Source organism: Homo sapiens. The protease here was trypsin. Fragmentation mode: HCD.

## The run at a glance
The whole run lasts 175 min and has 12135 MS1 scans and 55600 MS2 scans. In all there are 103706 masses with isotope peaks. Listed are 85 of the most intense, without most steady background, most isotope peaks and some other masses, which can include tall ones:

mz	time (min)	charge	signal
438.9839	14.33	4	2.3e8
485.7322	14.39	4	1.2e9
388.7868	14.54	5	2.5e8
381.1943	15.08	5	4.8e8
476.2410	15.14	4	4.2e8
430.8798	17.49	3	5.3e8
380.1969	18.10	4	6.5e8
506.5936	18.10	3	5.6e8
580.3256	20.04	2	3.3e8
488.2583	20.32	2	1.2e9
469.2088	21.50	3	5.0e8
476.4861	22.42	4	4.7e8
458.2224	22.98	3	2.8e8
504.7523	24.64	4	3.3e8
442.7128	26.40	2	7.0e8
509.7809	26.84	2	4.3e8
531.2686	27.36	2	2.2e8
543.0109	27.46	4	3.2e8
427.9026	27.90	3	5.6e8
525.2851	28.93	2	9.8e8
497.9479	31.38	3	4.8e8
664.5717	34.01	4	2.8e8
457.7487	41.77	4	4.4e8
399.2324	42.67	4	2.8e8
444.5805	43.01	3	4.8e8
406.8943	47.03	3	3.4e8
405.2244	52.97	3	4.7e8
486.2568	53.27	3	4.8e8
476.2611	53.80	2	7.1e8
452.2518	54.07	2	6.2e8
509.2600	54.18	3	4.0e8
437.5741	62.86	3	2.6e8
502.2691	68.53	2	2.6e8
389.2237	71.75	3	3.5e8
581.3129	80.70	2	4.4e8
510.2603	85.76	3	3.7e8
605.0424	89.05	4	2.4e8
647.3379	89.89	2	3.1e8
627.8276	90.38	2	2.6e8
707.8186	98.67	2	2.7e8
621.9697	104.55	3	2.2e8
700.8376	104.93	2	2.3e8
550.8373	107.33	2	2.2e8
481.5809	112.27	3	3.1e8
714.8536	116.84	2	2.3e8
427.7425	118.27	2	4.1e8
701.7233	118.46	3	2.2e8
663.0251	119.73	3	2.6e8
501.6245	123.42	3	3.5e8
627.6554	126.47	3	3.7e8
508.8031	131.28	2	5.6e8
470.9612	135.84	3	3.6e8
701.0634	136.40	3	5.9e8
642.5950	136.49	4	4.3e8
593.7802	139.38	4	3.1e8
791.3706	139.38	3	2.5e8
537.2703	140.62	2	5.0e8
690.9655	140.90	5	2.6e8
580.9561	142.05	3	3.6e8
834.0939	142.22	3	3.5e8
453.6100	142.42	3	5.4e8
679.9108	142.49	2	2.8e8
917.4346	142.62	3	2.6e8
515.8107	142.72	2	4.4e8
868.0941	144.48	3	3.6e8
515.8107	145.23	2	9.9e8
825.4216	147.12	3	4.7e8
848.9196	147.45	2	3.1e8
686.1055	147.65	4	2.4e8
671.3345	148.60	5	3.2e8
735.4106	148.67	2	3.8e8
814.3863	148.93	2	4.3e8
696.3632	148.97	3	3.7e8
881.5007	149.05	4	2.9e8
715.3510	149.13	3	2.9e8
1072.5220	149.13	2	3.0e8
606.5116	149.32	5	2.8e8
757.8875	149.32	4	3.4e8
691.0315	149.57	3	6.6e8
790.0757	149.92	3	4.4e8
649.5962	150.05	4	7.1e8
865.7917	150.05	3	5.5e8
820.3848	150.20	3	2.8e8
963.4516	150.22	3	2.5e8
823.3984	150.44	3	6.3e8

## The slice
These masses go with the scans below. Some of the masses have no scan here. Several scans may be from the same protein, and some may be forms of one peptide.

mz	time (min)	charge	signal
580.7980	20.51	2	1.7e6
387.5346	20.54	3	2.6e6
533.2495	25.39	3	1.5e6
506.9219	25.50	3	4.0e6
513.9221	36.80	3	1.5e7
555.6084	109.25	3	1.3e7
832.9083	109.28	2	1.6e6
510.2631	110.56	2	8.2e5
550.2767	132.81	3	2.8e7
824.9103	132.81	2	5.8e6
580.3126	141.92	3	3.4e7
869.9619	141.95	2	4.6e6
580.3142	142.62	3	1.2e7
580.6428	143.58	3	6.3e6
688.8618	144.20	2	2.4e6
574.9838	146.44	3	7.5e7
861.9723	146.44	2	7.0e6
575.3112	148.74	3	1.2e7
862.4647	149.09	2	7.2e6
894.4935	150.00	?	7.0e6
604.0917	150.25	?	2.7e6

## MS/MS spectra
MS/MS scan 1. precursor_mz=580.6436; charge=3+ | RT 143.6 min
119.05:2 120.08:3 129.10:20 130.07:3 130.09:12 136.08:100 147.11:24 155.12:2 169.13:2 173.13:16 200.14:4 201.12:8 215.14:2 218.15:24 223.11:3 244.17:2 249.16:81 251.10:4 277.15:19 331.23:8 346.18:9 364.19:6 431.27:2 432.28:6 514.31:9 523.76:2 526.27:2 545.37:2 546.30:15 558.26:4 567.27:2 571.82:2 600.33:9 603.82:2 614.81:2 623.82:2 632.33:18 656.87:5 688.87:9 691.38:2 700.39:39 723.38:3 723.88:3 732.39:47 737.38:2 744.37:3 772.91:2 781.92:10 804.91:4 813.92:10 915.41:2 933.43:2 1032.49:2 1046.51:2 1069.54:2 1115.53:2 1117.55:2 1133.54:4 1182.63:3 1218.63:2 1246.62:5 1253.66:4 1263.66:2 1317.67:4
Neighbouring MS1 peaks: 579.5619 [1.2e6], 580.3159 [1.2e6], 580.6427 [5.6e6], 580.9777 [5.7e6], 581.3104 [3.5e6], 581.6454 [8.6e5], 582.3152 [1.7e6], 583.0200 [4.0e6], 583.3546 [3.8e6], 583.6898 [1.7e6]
Assignment: LYSLGN(deam)GRWM(ox)LTLAK (highly likely, 90%) / LYSLGN(deam)GRW(ox)MLTLAK (less likely, 10%)
Positional isomers that this scan does not fully resolve.
Protein: 2',3'-cyclic-nucleotide 3'-phosphodiesterase (CNP, P09543)
Peaks accounted for (best match): y1 at 147.11; y2 at 218.15; y3 at 331.23; y4 at 432.28; y5 at 545.37; y9++ at 546.30; y10++ at 603.82; y11 at 1263.66; y11++ at 632.33; y12++ at 688.87; y13++ at 732.39; y14++ at 813.92; b2 at 277.15; b3 at 364.19; y1-H2O at 129.10; y1-NH3 at 130.09; y2-H2O at 200.14; y2-NH3 at 201.12; y9-CH4SO++ at 514.31; y10-CH4SO++ at 571.82; y11-NH3 at 1246.62; y11-CH4SO++ at 600.33; y11-NH3++ at 623.82; y12-CH4SO++ at 656.87; y13-CH4SO++ at 700.39; y13-H2O++ at 723.38; y14-CH4SO++ at 781.92; y14-H2O++ at 804.91; b3-H2O at 346.18; a2 at 249.16; int. LT at 215.14; int. YS-CO at 223.11; int. YS at 251.10; Y immonium at 136.08; y13-H2O++ iso1 at 723.88

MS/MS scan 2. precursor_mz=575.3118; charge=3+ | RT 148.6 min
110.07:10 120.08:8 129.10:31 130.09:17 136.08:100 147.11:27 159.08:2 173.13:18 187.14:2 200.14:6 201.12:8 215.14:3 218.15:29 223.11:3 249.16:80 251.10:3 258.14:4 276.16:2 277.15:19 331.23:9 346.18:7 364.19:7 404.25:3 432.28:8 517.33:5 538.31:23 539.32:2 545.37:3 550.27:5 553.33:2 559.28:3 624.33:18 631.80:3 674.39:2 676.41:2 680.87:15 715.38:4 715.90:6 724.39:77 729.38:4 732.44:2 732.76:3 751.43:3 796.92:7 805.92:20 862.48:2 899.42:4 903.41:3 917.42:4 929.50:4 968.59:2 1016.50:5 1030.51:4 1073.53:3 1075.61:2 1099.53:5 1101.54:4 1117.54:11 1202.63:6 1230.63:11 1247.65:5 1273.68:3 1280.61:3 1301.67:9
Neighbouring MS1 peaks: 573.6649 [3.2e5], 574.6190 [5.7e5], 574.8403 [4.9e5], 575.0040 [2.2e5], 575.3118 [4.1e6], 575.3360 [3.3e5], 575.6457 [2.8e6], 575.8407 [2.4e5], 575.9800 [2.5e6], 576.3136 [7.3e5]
Relative to scan 1, the neutral mass is about 16.00 Da lighter. Shared peaks include that scan's b2, b3, y1, y2, y3, y4 and y5. Shifted by that mass, divided by the ion's charge: scan 1's y9++ to 538.31, y11 to 1247.65, y11++ to 624.33, y12++ to 680.87, y13++ to 724.39.
Assignment: LYSLGN(deam)GRWMLTLAK (almost certain, 98%)
Protein: 2',3'-cyclic-nucleotide 3'-phosphodiesterase (CNP, P09543)
Peaks accounted for: y1 at 147.11; y2 at 218.15; y3 at 331.23; y4 at 432.28; y5 at 545.37; y6 at 676.41; y7 at 862.48; y9 at 1075.61; y9++ at 538.31; y11 at 1247.65; y11++ at 624.33; y12++ at 680.87; y13++ at 724.39; y14++ at 805.92; b2 at 277.15; b3 at 364.19; y1-H2O at 129.10; y1-NH3 at 130.09; y2-H2O at 200.14; y2-NH3 at 201.12; y11-NH3 at 1230.63; y13-H2O++ at 715.38; y14-H2O++ at 796.92; b3-H2O at 346.18; b9-H2O at 1030.51; a2 at 249.16; int. LT-CO at 187.14; int. LT at 215.14; int. YS-CO at 223.11; int. YS at 251.10; int. SLG at 258.14; Y immonium at 136.08

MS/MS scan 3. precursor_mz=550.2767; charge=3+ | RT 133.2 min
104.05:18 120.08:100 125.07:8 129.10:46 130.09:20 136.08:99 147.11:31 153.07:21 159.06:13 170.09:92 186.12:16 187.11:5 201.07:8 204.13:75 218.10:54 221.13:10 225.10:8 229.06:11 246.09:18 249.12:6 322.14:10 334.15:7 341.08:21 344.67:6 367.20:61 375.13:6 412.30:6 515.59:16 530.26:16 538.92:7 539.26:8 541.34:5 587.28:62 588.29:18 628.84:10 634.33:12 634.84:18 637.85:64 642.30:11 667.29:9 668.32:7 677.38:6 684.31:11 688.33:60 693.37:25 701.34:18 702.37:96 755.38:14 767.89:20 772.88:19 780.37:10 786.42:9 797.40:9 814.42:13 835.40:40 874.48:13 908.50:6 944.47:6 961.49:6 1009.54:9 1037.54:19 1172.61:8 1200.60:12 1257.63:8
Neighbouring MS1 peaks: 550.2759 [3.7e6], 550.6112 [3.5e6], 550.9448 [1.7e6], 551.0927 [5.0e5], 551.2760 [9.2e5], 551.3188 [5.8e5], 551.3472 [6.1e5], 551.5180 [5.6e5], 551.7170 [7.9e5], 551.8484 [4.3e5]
Assignment: NMEVRAIFTGYYGK (almost certain, 99%)
Protein: 2',3'-cyclic-nucleotide 3'-phosphodiesterase (CNP, P09543)
Peaks accounted for: y1 at 147.11; y2 at 204.13; y3 at 367.20; y4 at 530.26; y5 at 587.28; y6 at 688.33; y6++ at 344.67; y7 at 835.40; y11++ at 637.85; y12++ at 702.37; y13++ at 767.89; b2 at 246.09; b3 at 375.13; b6 at 701.34; b7 at 814.42; b8 at 961.49; y1-H2O at 129.10; y1-NH3 at 130.09; y2-H2O at 186.12; y2-NH3 at 187.11; y11-H2O++ at 628.84; y12-H2O++ at 693.37; b2-NH3 at 229.06; b6-NH3 at 684.31; b7-NH3 at 797.40; b8-NH3 at 944.47; a2 at 218.10; a7 at 786.42; int. FT-CO at 221.13; int. FT at 249.12; int. TGY at 322.14; M immonium at 104.05; F immonium at 120.08; Y immonium at 136.08

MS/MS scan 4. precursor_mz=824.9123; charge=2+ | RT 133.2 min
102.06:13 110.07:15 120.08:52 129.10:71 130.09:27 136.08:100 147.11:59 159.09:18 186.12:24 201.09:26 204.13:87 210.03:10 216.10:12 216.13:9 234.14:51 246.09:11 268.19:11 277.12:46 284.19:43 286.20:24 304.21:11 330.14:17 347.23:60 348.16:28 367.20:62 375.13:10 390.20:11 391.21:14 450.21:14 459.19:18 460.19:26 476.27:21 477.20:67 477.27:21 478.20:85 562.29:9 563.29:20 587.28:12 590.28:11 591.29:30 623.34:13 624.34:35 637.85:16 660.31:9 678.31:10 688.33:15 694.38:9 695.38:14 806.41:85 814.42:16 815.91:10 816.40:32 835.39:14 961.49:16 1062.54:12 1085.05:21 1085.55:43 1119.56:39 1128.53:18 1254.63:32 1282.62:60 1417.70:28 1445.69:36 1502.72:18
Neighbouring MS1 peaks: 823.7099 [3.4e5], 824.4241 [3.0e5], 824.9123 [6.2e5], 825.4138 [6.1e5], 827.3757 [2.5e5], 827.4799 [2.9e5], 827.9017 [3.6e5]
The same neutral mass as scan 3, at another charge and at about the same time. Shared peaks include that scan's b8, y1, y2, y3, y5, y6, y7 and y11++.
Assignment: NMEVRAIFTGYYGK (almost certain, 99%)
Protein: 2',3'-cyclic-nucleotide 3'-phosphodiesterase (CNP, P09543)
Peaks accounted for: y1 at 147.11; y2 at 204.13; y3 at 367.20; y5 at 587.28; y6 at 688.33; y7 at 835.39; y11++ at 637.85; b2 at 246.09; b3 at 375.13; b7 at 814.42; b8 at 961.49; b9 at 1062.54; b10 at 1119.56; b11 at 1282.62; b12 at 1445.69; b13 at 1502.72; y1-H2O at 129.10; y1-NH3 at 130.09; y2-H2O at 186.12; a11 at 1254.63; a12 at 1417.70; p-H2O++ at 815.91; p-NH3++ at 816.40; E immonium at 102.06; F immonium at 120.08; Y immonium at 136.08

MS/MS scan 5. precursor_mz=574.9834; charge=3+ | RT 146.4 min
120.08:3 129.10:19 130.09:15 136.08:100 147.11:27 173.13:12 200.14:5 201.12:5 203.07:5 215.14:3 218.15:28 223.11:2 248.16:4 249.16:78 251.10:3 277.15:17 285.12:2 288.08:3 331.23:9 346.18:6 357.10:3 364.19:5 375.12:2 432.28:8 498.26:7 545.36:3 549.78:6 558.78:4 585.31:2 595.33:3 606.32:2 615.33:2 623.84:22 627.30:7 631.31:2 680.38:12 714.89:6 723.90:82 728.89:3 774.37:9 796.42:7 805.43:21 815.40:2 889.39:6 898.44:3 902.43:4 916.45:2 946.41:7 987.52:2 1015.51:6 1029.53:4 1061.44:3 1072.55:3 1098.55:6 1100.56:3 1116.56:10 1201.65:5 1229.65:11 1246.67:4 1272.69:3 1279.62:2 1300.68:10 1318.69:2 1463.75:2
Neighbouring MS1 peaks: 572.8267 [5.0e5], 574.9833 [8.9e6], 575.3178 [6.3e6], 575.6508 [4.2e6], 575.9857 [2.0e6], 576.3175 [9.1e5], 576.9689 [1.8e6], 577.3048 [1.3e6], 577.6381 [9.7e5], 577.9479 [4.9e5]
Against scan 2, this peptide measures about 0.99 Da lighter. The peaks in common include that scan's b2, b3, y1, y2, y3, y4 and y5. Shifted by that mass, divided by the ion's charge: that scan's y11 to 1246.67, y11++ to 623.84, y12++ to 680.38, y13++ to 723.90, y14++ to 805.43.
Assignment: LYSLGNGRWMLTLAK (almost certain, 99%)
Protein: 2',3'-cyclic-nucleotide 3'-phosphodiesterase (CNP, P09543)
Peaks accounted for: y1 at 147.11; y2 at 218.15; y3 at 331.23; y4 at 432.28; y5 at 545.36; y10++ at 595.33; y11 at 1246.67; y11++ at 623.84; y12++ at 680.38; y13++ at 723.90; y14++ at 805.43; b2 at 277.15; b3 at 364.19; y1-H2O at 129.10; y1-NH3 at 130.09; y2-H2O at 200.14; y2-NH3 at 201.12; y11-NH3 at 1229.65; y11-NH3++ at 615.33; y13-H2O++ at 714.89; y14-H2O++ at 796.42; b3-H2O at 346.18; b6-NH3 at 631.31; b9-H2O at 1029.53; a2 at 249.16; int. LT at 215.14; int. YS-CO at 223.11; int. YS at 251.10; Y immonium at 136.08

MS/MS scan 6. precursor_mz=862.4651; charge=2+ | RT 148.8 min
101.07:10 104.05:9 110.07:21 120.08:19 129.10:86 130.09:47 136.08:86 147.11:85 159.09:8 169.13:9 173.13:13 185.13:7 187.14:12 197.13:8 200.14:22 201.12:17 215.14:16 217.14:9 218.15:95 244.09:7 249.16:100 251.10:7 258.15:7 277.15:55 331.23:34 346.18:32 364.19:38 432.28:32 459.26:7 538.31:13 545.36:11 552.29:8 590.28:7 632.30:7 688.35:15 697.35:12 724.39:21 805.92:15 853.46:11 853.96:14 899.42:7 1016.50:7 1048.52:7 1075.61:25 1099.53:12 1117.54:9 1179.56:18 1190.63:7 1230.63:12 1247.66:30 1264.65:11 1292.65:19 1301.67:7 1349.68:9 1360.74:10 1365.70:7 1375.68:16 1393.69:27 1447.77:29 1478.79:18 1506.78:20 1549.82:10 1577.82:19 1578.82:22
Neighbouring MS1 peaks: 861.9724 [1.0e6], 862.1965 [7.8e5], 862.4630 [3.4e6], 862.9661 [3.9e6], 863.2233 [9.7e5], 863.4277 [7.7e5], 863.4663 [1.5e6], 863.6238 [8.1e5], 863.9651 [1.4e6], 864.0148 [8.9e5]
Same neutral mass as scan 2, at another charge and at about the same time. Shared peaks include scan 2's y3, y4, y5, y9, y9++, y11, y13++ and y14++.
Assignment: LYSLGN(deam)GRWMLTLAK (almost certain, 99%)
Protein: 2',3'-cyclic-nucleotide 3'-phosphodiesterase (CNP, P09543)
Peaks accounted for: y1 at 147.11; y2 at 218.15; y3 at 331.23; y4 at 432.28; y5 at 545.36; y9 at 1075.61; y9++ at 538.31; y10 at 1190.63; y11 at 1247.66; y12 at 1360.74; y13 at 1447.77; y13++ at 724.39; y14++ at 805.92; b2 at 277.15; b3 at 364.19; b9 at 1048.52; b10 at 1179.56; b10++ at 590.28; b11 at 1292.65; b12 at 1393.69; b12++ at 697.35; b13 at 1506.78; b14 at 1577.82; y1-H2O at 129.10; y1-NH3 at 130.09; y2-H2O at 200.14; y2-NH3 at 201.12; y11-NH3 at 1230.63; b3-H2O at 346.18; b4-H2O at 459.26; b12-H2O at 1375.68; b12-H2O++ at 688.35; a2 at 249.16; a11 at 1264.65; a12 at 1365.70; a13 at 1478.79; a14 at 1549.82; p-H2O++ at 853.46; int. LA at 185.13; int. LT-CO at 187.14; int. LT-H2O at 197.13; int. LT at 215.14; int. YS at 251.10; int. SLG at 258.15; M immonium at 104.05; Y immonium at 136.08; W immonium at 159.09; p-H2O++ iso1 at 853.96; b14 iso1 at 1578.82

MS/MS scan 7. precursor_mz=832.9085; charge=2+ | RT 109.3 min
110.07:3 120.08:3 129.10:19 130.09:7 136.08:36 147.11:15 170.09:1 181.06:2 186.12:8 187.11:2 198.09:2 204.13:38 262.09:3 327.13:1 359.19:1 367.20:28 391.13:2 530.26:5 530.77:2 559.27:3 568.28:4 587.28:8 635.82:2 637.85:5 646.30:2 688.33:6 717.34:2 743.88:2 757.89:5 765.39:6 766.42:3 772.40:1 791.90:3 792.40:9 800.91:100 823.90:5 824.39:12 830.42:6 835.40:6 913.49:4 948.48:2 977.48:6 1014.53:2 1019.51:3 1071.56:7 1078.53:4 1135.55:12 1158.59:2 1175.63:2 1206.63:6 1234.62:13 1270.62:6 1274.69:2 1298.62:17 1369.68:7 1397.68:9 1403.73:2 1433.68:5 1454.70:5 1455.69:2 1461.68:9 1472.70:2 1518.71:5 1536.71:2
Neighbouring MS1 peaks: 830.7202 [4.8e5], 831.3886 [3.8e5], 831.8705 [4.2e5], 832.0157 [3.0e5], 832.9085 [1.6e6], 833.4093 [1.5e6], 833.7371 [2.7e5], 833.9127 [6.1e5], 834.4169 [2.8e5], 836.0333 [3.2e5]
Relative to scan 4, the neutral mass is about 15.99 Da heavier. Shared peaks include that scan's y1, y2, y3, y5, y6, y7 and y11++. Moved by the same mass: that scan's b2 to 262.09, b3 to 391.13, b7 to 830.42, b8 to 977.48, b9 to 1078.53.
Assignment: NM(ox)EVRAIFTGYYGK (almost certain, 99%)
Protein: 2',3'-cyclic-nucleotide 3'-phosphodiesterase (CNP, P09543)
Peaks accounted for: y1 at 147.11; y2 at 204.13; y3 at 367.20; y4 at 530.26; y5 at 587.28; y6 at 688.33; y7 at 835.40; y8 at 948.48; y9 at 1019.51; y11 at 1274.69; y11++ at 637.85; y12 at 1403.73; b2 at 262.09; b3 at 391.13; b5 at 646.30; b6 at 717.34; b7 at 830.42; b8 at 977.48; b9 at 1078.53; b10 at 1135.55; b10++ at 568.28; b11 at 1298.62; b12 at 1461.68; b13 at 1518.71; y1-H2O at 129.10; y1-NH3 at 130.09; y2-H2O at 186.12; y2-NH3 at 187.11; y10-NH3 at 1158.59; b2-CH4SO at 198.09; b3-CH4SO at 327.13; b7-CH4SO at 766.42; b8-CH4SO at 913.49; b9-H2O++ at 530.77; b10-CH4SO at 1071.56; b10-H2O++ at 559.27; b11-CH4SO at 1234.62; b12-CH4SO at 1397.68; b13-CH4SO at 1454.70; a11 at 1270.62; a12 at 1433.68; p-CH4SO++ at 800.91; p-H2O++ at 823.90; p-NH3++ at 824.39; F immonium at 120.08; Y immonium at 136.08

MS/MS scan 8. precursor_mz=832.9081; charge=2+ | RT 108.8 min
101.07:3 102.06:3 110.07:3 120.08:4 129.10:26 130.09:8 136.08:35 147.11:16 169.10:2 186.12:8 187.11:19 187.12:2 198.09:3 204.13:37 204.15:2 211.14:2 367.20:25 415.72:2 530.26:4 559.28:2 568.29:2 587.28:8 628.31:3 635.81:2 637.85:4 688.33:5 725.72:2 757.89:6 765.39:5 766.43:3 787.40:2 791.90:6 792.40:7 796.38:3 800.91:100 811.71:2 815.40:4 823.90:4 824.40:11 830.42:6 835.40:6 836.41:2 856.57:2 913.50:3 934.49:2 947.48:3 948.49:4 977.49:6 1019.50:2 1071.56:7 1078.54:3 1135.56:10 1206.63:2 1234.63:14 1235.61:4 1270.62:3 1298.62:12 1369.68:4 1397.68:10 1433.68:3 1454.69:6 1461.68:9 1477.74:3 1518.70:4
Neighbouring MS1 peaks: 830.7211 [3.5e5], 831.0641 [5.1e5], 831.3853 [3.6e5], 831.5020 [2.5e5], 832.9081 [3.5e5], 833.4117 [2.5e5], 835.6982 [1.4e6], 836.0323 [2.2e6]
Same precursor as scan 7. Recurring here: scan 7's y2, y3, y4, y5, y6, y7, y8 and y11++.
Assignment: NM(ox)EVRAIFTGYYGK (almost certain, 99%)
Protein: 2',3'-cyclic-nucleotide 3'-phosphodiesterase (CNP, P09543)
Peaks accounted for: y1 at 147.11; y2 at 204.13; y3 at 367.20; y4 at 530.26; y5 at 587.28; y6 at 688.33; y7 at 835.40; y8 at 948.49; y11++ at 637.85; b7 at 830.42; b7++ at 415.72; b8 at 977.49; b9 at 1078.54; b10 at 1135.56; b10++ at 568.29; b11 at 1298.62; b12 at 1461.68; b13 at 1518.70; y1-H2O at 129.10; y1-NH3 at 130.09; y2-H2O at 186.12; y2-NH3 at 187.11; b2-CH4SO at 198.09; b10-CH4SO at 1071.56; b10-H2O++ at 559.28; b11-CH4SO at 1234.63; b12-CH4SO at 1397.68; a11 at 1270.62; a12 at 1433.68; p-CH4SO++ at 800.91; p-H2O++ at 823.90; p-NH3++ at 824.40; E immonium at 102.06; F immonium at 120.08; Y immonium at 136.08

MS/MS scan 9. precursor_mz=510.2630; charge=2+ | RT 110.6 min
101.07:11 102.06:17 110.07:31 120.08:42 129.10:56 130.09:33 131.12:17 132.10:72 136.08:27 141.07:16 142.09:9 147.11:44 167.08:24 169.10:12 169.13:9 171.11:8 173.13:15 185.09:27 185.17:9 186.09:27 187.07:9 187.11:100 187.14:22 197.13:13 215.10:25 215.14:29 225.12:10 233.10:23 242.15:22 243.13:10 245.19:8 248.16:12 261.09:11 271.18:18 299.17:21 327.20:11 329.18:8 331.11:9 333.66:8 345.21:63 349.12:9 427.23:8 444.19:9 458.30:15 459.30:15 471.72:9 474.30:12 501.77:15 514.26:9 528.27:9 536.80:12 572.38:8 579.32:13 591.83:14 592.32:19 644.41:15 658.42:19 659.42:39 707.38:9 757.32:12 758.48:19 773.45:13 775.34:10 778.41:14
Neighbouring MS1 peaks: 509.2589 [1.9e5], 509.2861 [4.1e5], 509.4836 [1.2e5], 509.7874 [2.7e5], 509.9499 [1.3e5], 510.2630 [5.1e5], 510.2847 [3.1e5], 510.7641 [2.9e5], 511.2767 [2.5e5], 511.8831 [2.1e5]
Assignment: GGALQSC(cam)TII (highly likely, 90%)
Protein: 2',3'-cyclic-nucleotide 3'-phosphodiesterase (CNP, P09543)
Peaks accounted for: y1 at 132.10; y2 at 245.19; b3 at 186.09; b4 at 299.17; b5 at 427.23; b6 at 514.26; b8 at 775.34; b8-H2O at 757.32; a4 at 271.18; Q immonium at 101.07

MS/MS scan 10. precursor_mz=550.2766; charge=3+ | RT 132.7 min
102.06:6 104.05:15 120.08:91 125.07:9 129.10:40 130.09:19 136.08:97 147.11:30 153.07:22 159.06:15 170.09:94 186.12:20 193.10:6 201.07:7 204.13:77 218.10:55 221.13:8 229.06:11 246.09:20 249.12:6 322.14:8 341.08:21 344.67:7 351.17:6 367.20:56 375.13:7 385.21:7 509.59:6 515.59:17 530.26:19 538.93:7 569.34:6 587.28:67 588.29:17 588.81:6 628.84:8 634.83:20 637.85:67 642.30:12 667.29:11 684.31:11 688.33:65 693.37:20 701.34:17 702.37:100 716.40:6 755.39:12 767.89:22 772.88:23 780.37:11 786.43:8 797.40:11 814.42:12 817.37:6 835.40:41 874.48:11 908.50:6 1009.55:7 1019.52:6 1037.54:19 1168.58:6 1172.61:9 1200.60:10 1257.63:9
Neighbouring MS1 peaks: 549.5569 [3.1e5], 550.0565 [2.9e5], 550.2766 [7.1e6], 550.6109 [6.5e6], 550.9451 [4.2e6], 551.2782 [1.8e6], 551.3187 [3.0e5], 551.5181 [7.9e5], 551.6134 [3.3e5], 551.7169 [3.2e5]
Same precursor as scan 3. Recurring here: that scan's y4, y5, y6, y6++, y7, y11++, y12++ and y13++.
Assignment: NMEVRAIFTGYYGK (almost certain, 99%)
Protein: 2',3'-cyclic-nucleotide 3'-phosphodiesterase (CNP, P09543)
Peaks accounted for: y1 at 147.11; y2 at 204.13; y3 at 367.20; y4 at 530.26; y5 at 587.28; y6 at 688.33; y6++ at 344.67; y7 at 835.40; y9 at 1019.52; y11++ at 637.85; y12++ at 702.37; y13++ at 767.89; b2 at 246.09; b3 at 375.13; b6 at 701.34; b6++ at 351.17; b7 at 814.42; y1-H2O at 129.10; y1-NH3 at 130.09; y2-H2O at 186.12; y11-H2O++ at 628.84; y12-H2O++ at 693.37; b2-NH3 at 229.06; b6-NH3 at 684.31; b7-NH3 at 797.40; a2 at 218.10; a7 at 786.43; int. FT-CO at 221.13; int. FT at 249.12; int. TGY at 322.14; E immonium at 102.06; M immonium at 104.05; F immonium at 120.08; Y immonium at 136.08

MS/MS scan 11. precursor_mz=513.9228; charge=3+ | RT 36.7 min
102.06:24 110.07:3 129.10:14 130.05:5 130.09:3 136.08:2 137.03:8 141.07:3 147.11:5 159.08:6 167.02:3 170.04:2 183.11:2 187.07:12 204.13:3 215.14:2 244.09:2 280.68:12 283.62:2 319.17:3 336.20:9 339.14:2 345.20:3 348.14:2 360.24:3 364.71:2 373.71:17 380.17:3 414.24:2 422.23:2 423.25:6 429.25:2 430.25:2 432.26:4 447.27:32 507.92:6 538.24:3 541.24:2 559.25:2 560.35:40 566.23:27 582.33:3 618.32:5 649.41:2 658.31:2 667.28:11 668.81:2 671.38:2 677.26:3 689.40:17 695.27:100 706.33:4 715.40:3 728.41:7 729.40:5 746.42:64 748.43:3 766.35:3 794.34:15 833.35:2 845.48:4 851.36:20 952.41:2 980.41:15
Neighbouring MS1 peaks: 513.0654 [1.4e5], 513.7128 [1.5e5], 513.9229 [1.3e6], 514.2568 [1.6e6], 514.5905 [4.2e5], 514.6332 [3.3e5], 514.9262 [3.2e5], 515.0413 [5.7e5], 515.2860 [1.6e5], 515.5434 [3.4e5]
Assignment: no reliable match

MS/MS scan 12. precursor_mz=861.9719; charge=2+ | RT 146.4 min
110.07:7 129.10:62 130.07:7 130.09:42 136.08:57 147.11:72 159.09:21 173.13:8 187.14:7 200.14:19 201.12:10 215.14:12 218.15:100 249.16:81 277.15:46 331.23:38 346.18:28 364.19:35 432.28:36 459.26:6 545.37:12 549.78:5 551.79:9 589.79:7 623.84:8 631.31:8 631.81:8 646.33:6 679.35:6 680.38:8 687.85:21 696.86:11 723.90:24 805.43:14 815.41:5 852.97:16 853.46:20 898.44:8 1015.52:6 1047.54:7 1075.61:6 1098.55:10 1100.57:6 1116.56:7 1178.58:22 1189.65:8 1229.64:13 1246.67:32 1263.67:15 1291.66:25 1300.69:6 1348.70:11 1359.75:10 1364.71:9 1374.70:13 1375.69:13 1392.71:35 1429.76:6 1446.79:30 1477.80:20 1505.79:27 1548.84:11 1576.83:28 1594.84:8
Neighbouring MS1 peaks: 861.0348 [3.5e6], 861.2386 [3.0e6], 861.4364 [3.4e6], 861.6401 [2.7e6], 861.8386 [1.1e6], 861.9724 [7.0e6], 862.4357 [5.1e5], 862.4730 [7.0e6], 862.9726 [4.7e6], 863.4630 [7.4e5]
The same neutral mass as scan 5, at another charge and at about the same time. Recurring here: scan 5's y3, y4, y5, y11, y11++, y12++, y13++ and y14++.
Assignment: LYSLGNGRWMLTLAK (almost certain, 99%)
Protein: 2',3'-cyclic-nucleotide 3'-phosphodiesterase (CNP, P09543)
Peaks accounted for: y1 at 147.11; y2 at 218.15; y3 at 331.23; y4 at 432.28; y5 at 545.37; y9 at 1075.61; y10 at 1189.65; y11 at 1246.67; y11++ at 623.84; y12 at 1359.75; y12++ at 680.38; y13 at 1446.79; y13++ at 723.90; y14++ at 805.43; b2 at 277.15; b3 at 364.19; b9 at 1047.54; b10 at 1178.58; b10++ at 589.79; b11 at 1291.66; b11++ at 646.33; b12 at 1392.71; b12++ at 696.86; b13 at 1505.79; b14 at 1576.83; y1-H2O at 129.10; y1-NH3 at 130.09; y2-H2O at 200.14; y2-NH3 at 201.12; y11-NH3 at 1229.64; y13-NH3 at 1429.76; b3-H2O at 346.18; b4-H2O at 459.26; b6-NH3 at 631.31; b12-H2O at 1374.70; b12-NH3 at 1375.69; b12-H2O++ at 687.85; a2 at 249.16; a11 at 1263.67; a12 at 1364.71; a13 at 1477.80; a14 at 1548.84; p-H2O++ at 852.97; p-NH3++ at 853.46; int. LT-CO at 187.14; int. LT at 215.14; Y immonium at 136.08; W immonium at 159.09

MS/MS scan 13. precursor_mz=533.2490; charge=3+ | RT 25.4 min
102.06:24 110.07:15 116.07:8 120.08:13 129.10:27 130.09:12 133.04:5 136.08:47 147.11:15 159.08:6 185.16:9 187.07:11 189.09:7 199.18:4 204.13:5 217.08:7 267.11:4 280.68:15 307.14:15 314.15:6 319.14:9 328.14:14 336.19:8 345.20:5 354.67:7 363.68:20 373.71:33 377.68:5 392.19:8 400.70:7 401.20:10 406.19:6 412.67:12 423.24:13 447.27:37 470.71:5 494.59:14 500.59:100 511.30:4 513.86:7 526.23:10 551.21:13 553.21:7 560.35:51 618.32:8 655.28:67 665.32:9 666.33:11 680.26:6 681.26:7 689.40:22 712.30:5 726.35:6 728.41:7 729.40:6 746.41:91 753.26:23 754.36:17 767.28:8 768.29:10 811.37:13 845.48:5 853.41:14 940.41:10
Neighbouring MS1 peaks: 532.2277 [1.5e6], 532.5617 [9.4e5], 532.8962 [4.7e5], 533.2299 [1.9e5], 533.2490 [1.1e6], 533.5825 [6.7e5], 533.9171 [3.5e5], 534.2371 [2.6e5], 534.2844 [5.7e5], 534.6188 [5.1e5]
Assignment: GGS(ph)RGEEVGELSRGK (highly likely, 90%)
Protein: 2',3'-cyclic-nucleotide 3'-phosphodiesterase (CNP, P09543)
Peaks accounted for: y1 at 147.11; y2 at 204.13; y4 at 447.27; y5 at 560.35; y5++ at 280.68; y6 at 689.40; y6++ at 345.20; y7 at 746.41; y7++ at 373.71; y8 at 845.48; y8++ at 423.24; b7 at 753.26; y1-H2O at 129.10; y1-NH3 at 130.09; y6-H2O++ at 336.19; y7-H2O at 728.41; b6-H3PO4 at 526.23; b7-H3PO4 at 655.28; b7-H3PO4++ at 328.14; b8-H3PO4++ at 377.68; b9-H3PO4 at 811.37; b9-H3PO4++ at 406.19; b10-H3PO4 at 940.41; b10-H3PO4++ at 470.71; p-H3PO4+++ at 500.59; int. GE-CO at 159.08; int. GE at 187.07; E immonium at 102.06

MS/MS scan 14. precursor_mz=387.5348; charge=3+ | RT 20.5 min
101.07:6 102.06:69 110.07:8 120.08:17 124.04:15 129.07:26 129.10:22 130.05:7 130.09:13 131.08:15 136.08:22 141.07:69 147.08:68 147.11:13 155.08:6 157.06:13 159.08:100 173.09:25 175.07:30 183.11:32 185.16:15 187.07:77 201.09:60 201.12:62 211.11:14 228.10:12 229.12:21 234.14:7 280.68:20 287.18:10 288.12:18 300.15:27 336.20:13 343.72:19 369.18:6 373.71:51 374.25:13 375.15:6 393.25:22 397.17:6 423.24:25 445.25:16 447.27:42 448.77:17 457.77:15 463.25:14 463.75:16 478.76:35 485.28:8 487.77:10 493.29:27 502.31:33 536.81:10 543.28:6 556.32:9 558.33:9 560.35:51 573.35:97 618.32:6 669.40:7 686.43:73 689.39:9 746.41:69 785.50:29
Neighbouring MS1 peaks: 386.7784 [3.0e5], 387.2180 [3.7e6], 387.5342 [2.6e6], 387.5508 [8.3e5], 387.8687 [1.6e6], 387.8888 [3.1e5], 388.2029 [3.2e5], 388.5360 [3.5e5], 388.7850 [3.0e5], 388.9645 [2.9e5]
Against scan 13, this peptide measures about 437.14 Da lighter. The peaks in common include scan 13's y1, y4, y5, y5++, y6, y7, y7++ and y8++.
Assignment: GEEVGELSRGK (almost certain, 99%)
Protein: 2',3'-cyclic-nucleotide 3'-phosphodiesterase (CNP, P09543)
Peaks accounted for: y1 at 147.11; y4 at 447.27; y5 at 560.35; y5++ at 280.68; y6 at 689.39; y7 at 746.41; y7++ at 373.71; y8++ at 423.24; y9++ at 487.77; b2 at 187.07; y1-H2O at 129.10; y1-NH3 at 130.09; y6-H2O++ at 336.20; y9-H2O++ at 478.76; y10-H2O++ at 543.28; b4-H2O at 397.17; a2 at 159.08; a3 at 288.12; int. GEL at 300.15; E immonium at 102.06
Looks chimeric with: SSAEVIAQARK, 3+, precursor 387.22. Ions: b2 at 175.07; b4 at 375.15; y4 at 502.31; y5 at 573.35; y6 at 686.43; y7 at 785.50

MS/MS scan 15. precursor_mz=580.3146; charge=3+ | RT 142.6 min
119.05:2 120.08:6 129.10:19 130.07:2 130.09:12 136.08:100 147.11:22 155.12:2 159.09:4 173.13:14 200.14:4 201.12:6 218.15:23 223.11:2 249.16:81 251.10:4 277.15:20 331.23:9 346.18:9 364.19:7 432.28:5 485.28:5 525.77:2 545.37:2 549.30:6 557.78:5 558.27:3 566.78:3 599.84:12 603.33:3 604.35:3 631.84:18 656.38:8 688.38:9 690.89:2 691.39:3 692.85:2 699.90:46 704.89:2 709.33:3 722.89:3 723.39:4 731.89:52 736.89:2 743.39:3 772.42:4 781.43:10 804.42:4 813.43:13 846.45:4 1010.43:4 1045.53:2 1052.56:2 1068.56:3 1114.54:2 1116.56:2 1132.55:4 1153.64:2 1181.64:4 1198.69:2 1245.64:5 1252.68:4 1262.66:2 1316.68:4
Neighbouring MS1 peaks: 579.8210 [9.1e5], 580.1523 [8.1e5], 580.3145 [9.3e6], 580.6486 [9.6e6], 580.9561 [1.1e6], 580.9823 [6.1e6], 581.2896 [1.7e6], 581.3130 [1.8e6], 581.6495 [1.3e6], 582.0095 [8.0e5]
Against scan 1, this peptide measures about 0.99 Da lighter. Recurring here: that scan's b2, b3, y1, y2, y3, y4 and y5. Shifted by that mass, divided by the ion's charge: scan 1's y10++ to 603.33, y11 to 1262.66, y11++ to 631.84, y12++ to 688.38, y13++ to 731.89.
Assignment: LYSLGNGRWM(ox)LTLAK (almost certain, 99%)
Protein: 2',3'-cyclic-nucleotide 3'-phosphodiesterase (CNP, P09543)
Peaks accounted for: y1 at 147.11; y2 at 218.15; y3 at 331.23; y4 at 432.28; y5 at 545.37; y10++ at 603.33; y11 at 1262.66; y11++ at 631.84; y12++ at 688.38; y13++ at 731.89; y14++ at 813.43; b2 at 277.15; b3 at 364.19; y1-H2O at 129.10; y1-NH3 at 130.09; y2-H2O at 200.14; y2-NH3 at 201.12; y11-NH3 at 1245.64; y11-CH4SO++ at 599.84; y12-CH4SO++ at 656.38; y13-CH4SO++ at 699.90; y13-H2O++ at 722.89; y13-NH3++ at 723.39; y14-CH4SO++ at 781.43; y14-H2O++ at 804.42; b3-H2O at 346.18; a2 at 249.16; int. YS-CO at 223.11; int. YS at 251.10; Y immonium at 136.08; W immonium at 159.09
Looks chimeric with: RSIQFVDWC(cam)PTGFK, 3+, precursor 580.96. Ions: b4 at 485.28; y5 at 549.30; y6 at 709.33; b7 at 846.45; y8 at 1010.43

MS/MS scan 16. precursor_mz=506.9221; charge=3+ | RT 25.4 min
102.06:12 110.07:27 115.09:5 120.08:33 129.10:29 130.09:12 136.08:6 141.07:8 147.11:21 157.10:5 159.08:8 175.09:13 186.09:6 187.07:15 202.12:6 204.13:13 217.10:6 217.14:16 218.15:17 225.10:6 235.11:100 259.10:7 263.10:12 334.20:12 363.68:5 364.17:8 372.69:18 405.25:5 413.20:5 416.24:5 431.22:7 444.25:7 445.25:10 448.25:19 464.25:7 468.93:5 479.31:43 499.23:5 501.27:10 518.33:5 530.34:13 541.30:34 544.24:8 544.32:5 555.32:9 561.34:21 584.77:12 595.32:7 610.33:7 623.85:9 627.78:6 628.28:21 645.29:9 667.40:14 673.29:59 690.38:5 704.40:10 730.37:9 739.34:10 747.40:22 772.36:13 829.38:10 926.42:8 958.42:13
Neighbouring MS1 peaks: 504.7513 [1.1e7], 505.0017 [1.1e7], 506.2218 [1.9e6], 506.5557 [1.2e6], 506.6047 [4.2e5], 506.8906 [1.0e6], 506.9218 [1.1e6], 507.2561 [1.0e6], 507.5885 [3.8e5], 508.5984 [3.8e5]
Assignment: GGSRGEEVGELSR(cit)GK (highly likely, 90%)
Protein: 2',3'-cyclic-nucleotide 3'-phosphodiesterase (CNP, P09543)
Peaks accounted for: y1 at 147.11; y2 at 204.13; y4 at 448.25; y5 at 561.34; y6 at 690.38; y7 at 747.40; b7 at 673.29; b8 at 772.36; b9 at 829.38; b10 at 958.42; y1-H2O at 129.10; y1-NH3 at 130.09; y4-NH3 at 431.22; y7-NH3 at 730.37; a7 at 645.29; E immonium at 102.06

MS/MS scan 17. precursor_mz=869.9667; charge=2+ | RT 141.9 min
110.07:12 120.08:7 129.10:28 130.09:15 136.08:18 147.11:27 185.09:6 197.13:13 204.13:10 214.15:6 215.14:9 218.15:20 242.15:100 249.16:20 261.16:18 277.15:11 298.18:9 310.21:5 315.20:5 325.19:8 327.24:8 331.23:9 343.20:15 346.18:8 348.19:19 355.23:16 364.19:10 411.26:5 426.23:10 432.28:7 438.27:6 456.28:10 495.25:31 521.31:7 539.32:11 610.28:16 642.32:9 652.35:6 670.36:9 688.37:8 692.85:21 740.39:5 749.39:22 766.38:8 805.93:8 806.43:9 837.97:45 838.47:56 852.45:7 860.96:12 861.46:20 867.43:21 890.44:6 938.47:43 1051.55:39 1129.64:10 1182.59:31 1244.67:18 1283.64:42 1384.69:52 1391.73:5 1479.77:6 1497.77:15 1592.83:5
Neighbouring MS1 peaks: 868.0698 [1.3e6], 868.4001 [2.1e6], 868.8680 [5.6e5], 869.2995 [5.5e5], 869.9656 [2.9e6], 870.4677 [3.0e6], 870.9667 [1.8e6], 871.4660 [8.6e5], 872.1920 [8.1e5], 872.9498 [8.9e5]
The same neutral mass as scan 15, in a different charge state. Shared peaks include that scan's b2, b3, y1, y2, y3 and y4.
Assignment: LYSLGNGRWM(ox)LTLAK (highly likely, 95%)
Protein: 2',3'-cyclic-nucleotide 3'-phosphodiesterase (CNP, P09543)
Peaks accounted for: y1 at 147.11; y2 at 218.15; y3 at 331.23; y4 at 432.28; b2 at 277.15; b3 at 364.19; b8 at 861.46; b14 at 1592.83; y1-H2O at 129.10; y1-NH3 at 130.09; y11-H2O at 1244.67; b3-H2O at 346.18; a2 at 249.16; p-CH4SO++ at 837.97; p-H2O++ at 860.96; Y immonium at 136.08; p-CH4SO++ iso1 at 838.47

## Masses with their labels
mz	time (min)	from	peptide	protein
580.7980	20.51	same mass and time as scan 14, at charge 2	GEEVGELSRGK	CNP
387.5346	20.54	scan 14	GEEVGELSRGK	CNP
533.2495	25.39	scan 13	GGS(ph)RGEEVGELSRGK	CNP
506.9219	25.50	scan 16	GGSRGEEVGELSR(cit)GK	CNP
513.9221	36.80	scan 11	no label	-
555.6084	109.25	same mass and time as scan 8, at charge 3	NM(ox)EVRAIFTGYYGK	CNP
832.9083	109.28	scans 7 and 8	NM(ox)EVRAIFTGYYGK	CNP
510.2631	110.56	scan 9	GGALQSC(cam)TII	CNP
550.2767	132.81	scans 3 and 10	NMEVRAIFTGYYGK	CNP
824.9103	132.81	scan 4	NMEVRAIFTGYYGK	CNP
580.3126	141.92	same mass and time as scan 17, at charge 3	LYSLGNGRWM(ox)LTLAK	CNP
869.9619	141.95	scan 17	LYSLGNGRWM(ox)LTLAK	CNP
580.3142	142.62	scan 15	LYSLGNGRWM(ox)LTLAK	CNP
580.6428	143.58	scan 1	LYSLGN(deam)GRWM(ox)LTLAK (site uncertain)	CNP
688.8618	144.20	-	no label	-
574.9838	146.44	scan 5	LYSLGNGRWMLTLAK	CNP
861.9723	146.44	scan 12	LYSLGNGRWMLTLAK	CNP
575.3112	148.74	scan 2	LYSLGN(deam)GRWMLTLAK	CNP
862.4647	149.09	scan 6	LYSLGN(deam)GRWMLTLAK	CNP
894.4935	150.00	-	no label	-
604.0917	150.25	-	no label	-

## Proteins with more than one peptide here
- Scans 1, 2, 3, 4, 5, 6, 7, 8, 9, 10, 12, 13, 14, 15, 16 and 17: 5 peptides of 2',3'-cyclic-nucleotide 3'-phosphodiesterase (CNP, P09543). These scans cover residues 357-400 and 412-421 of its 421 residues.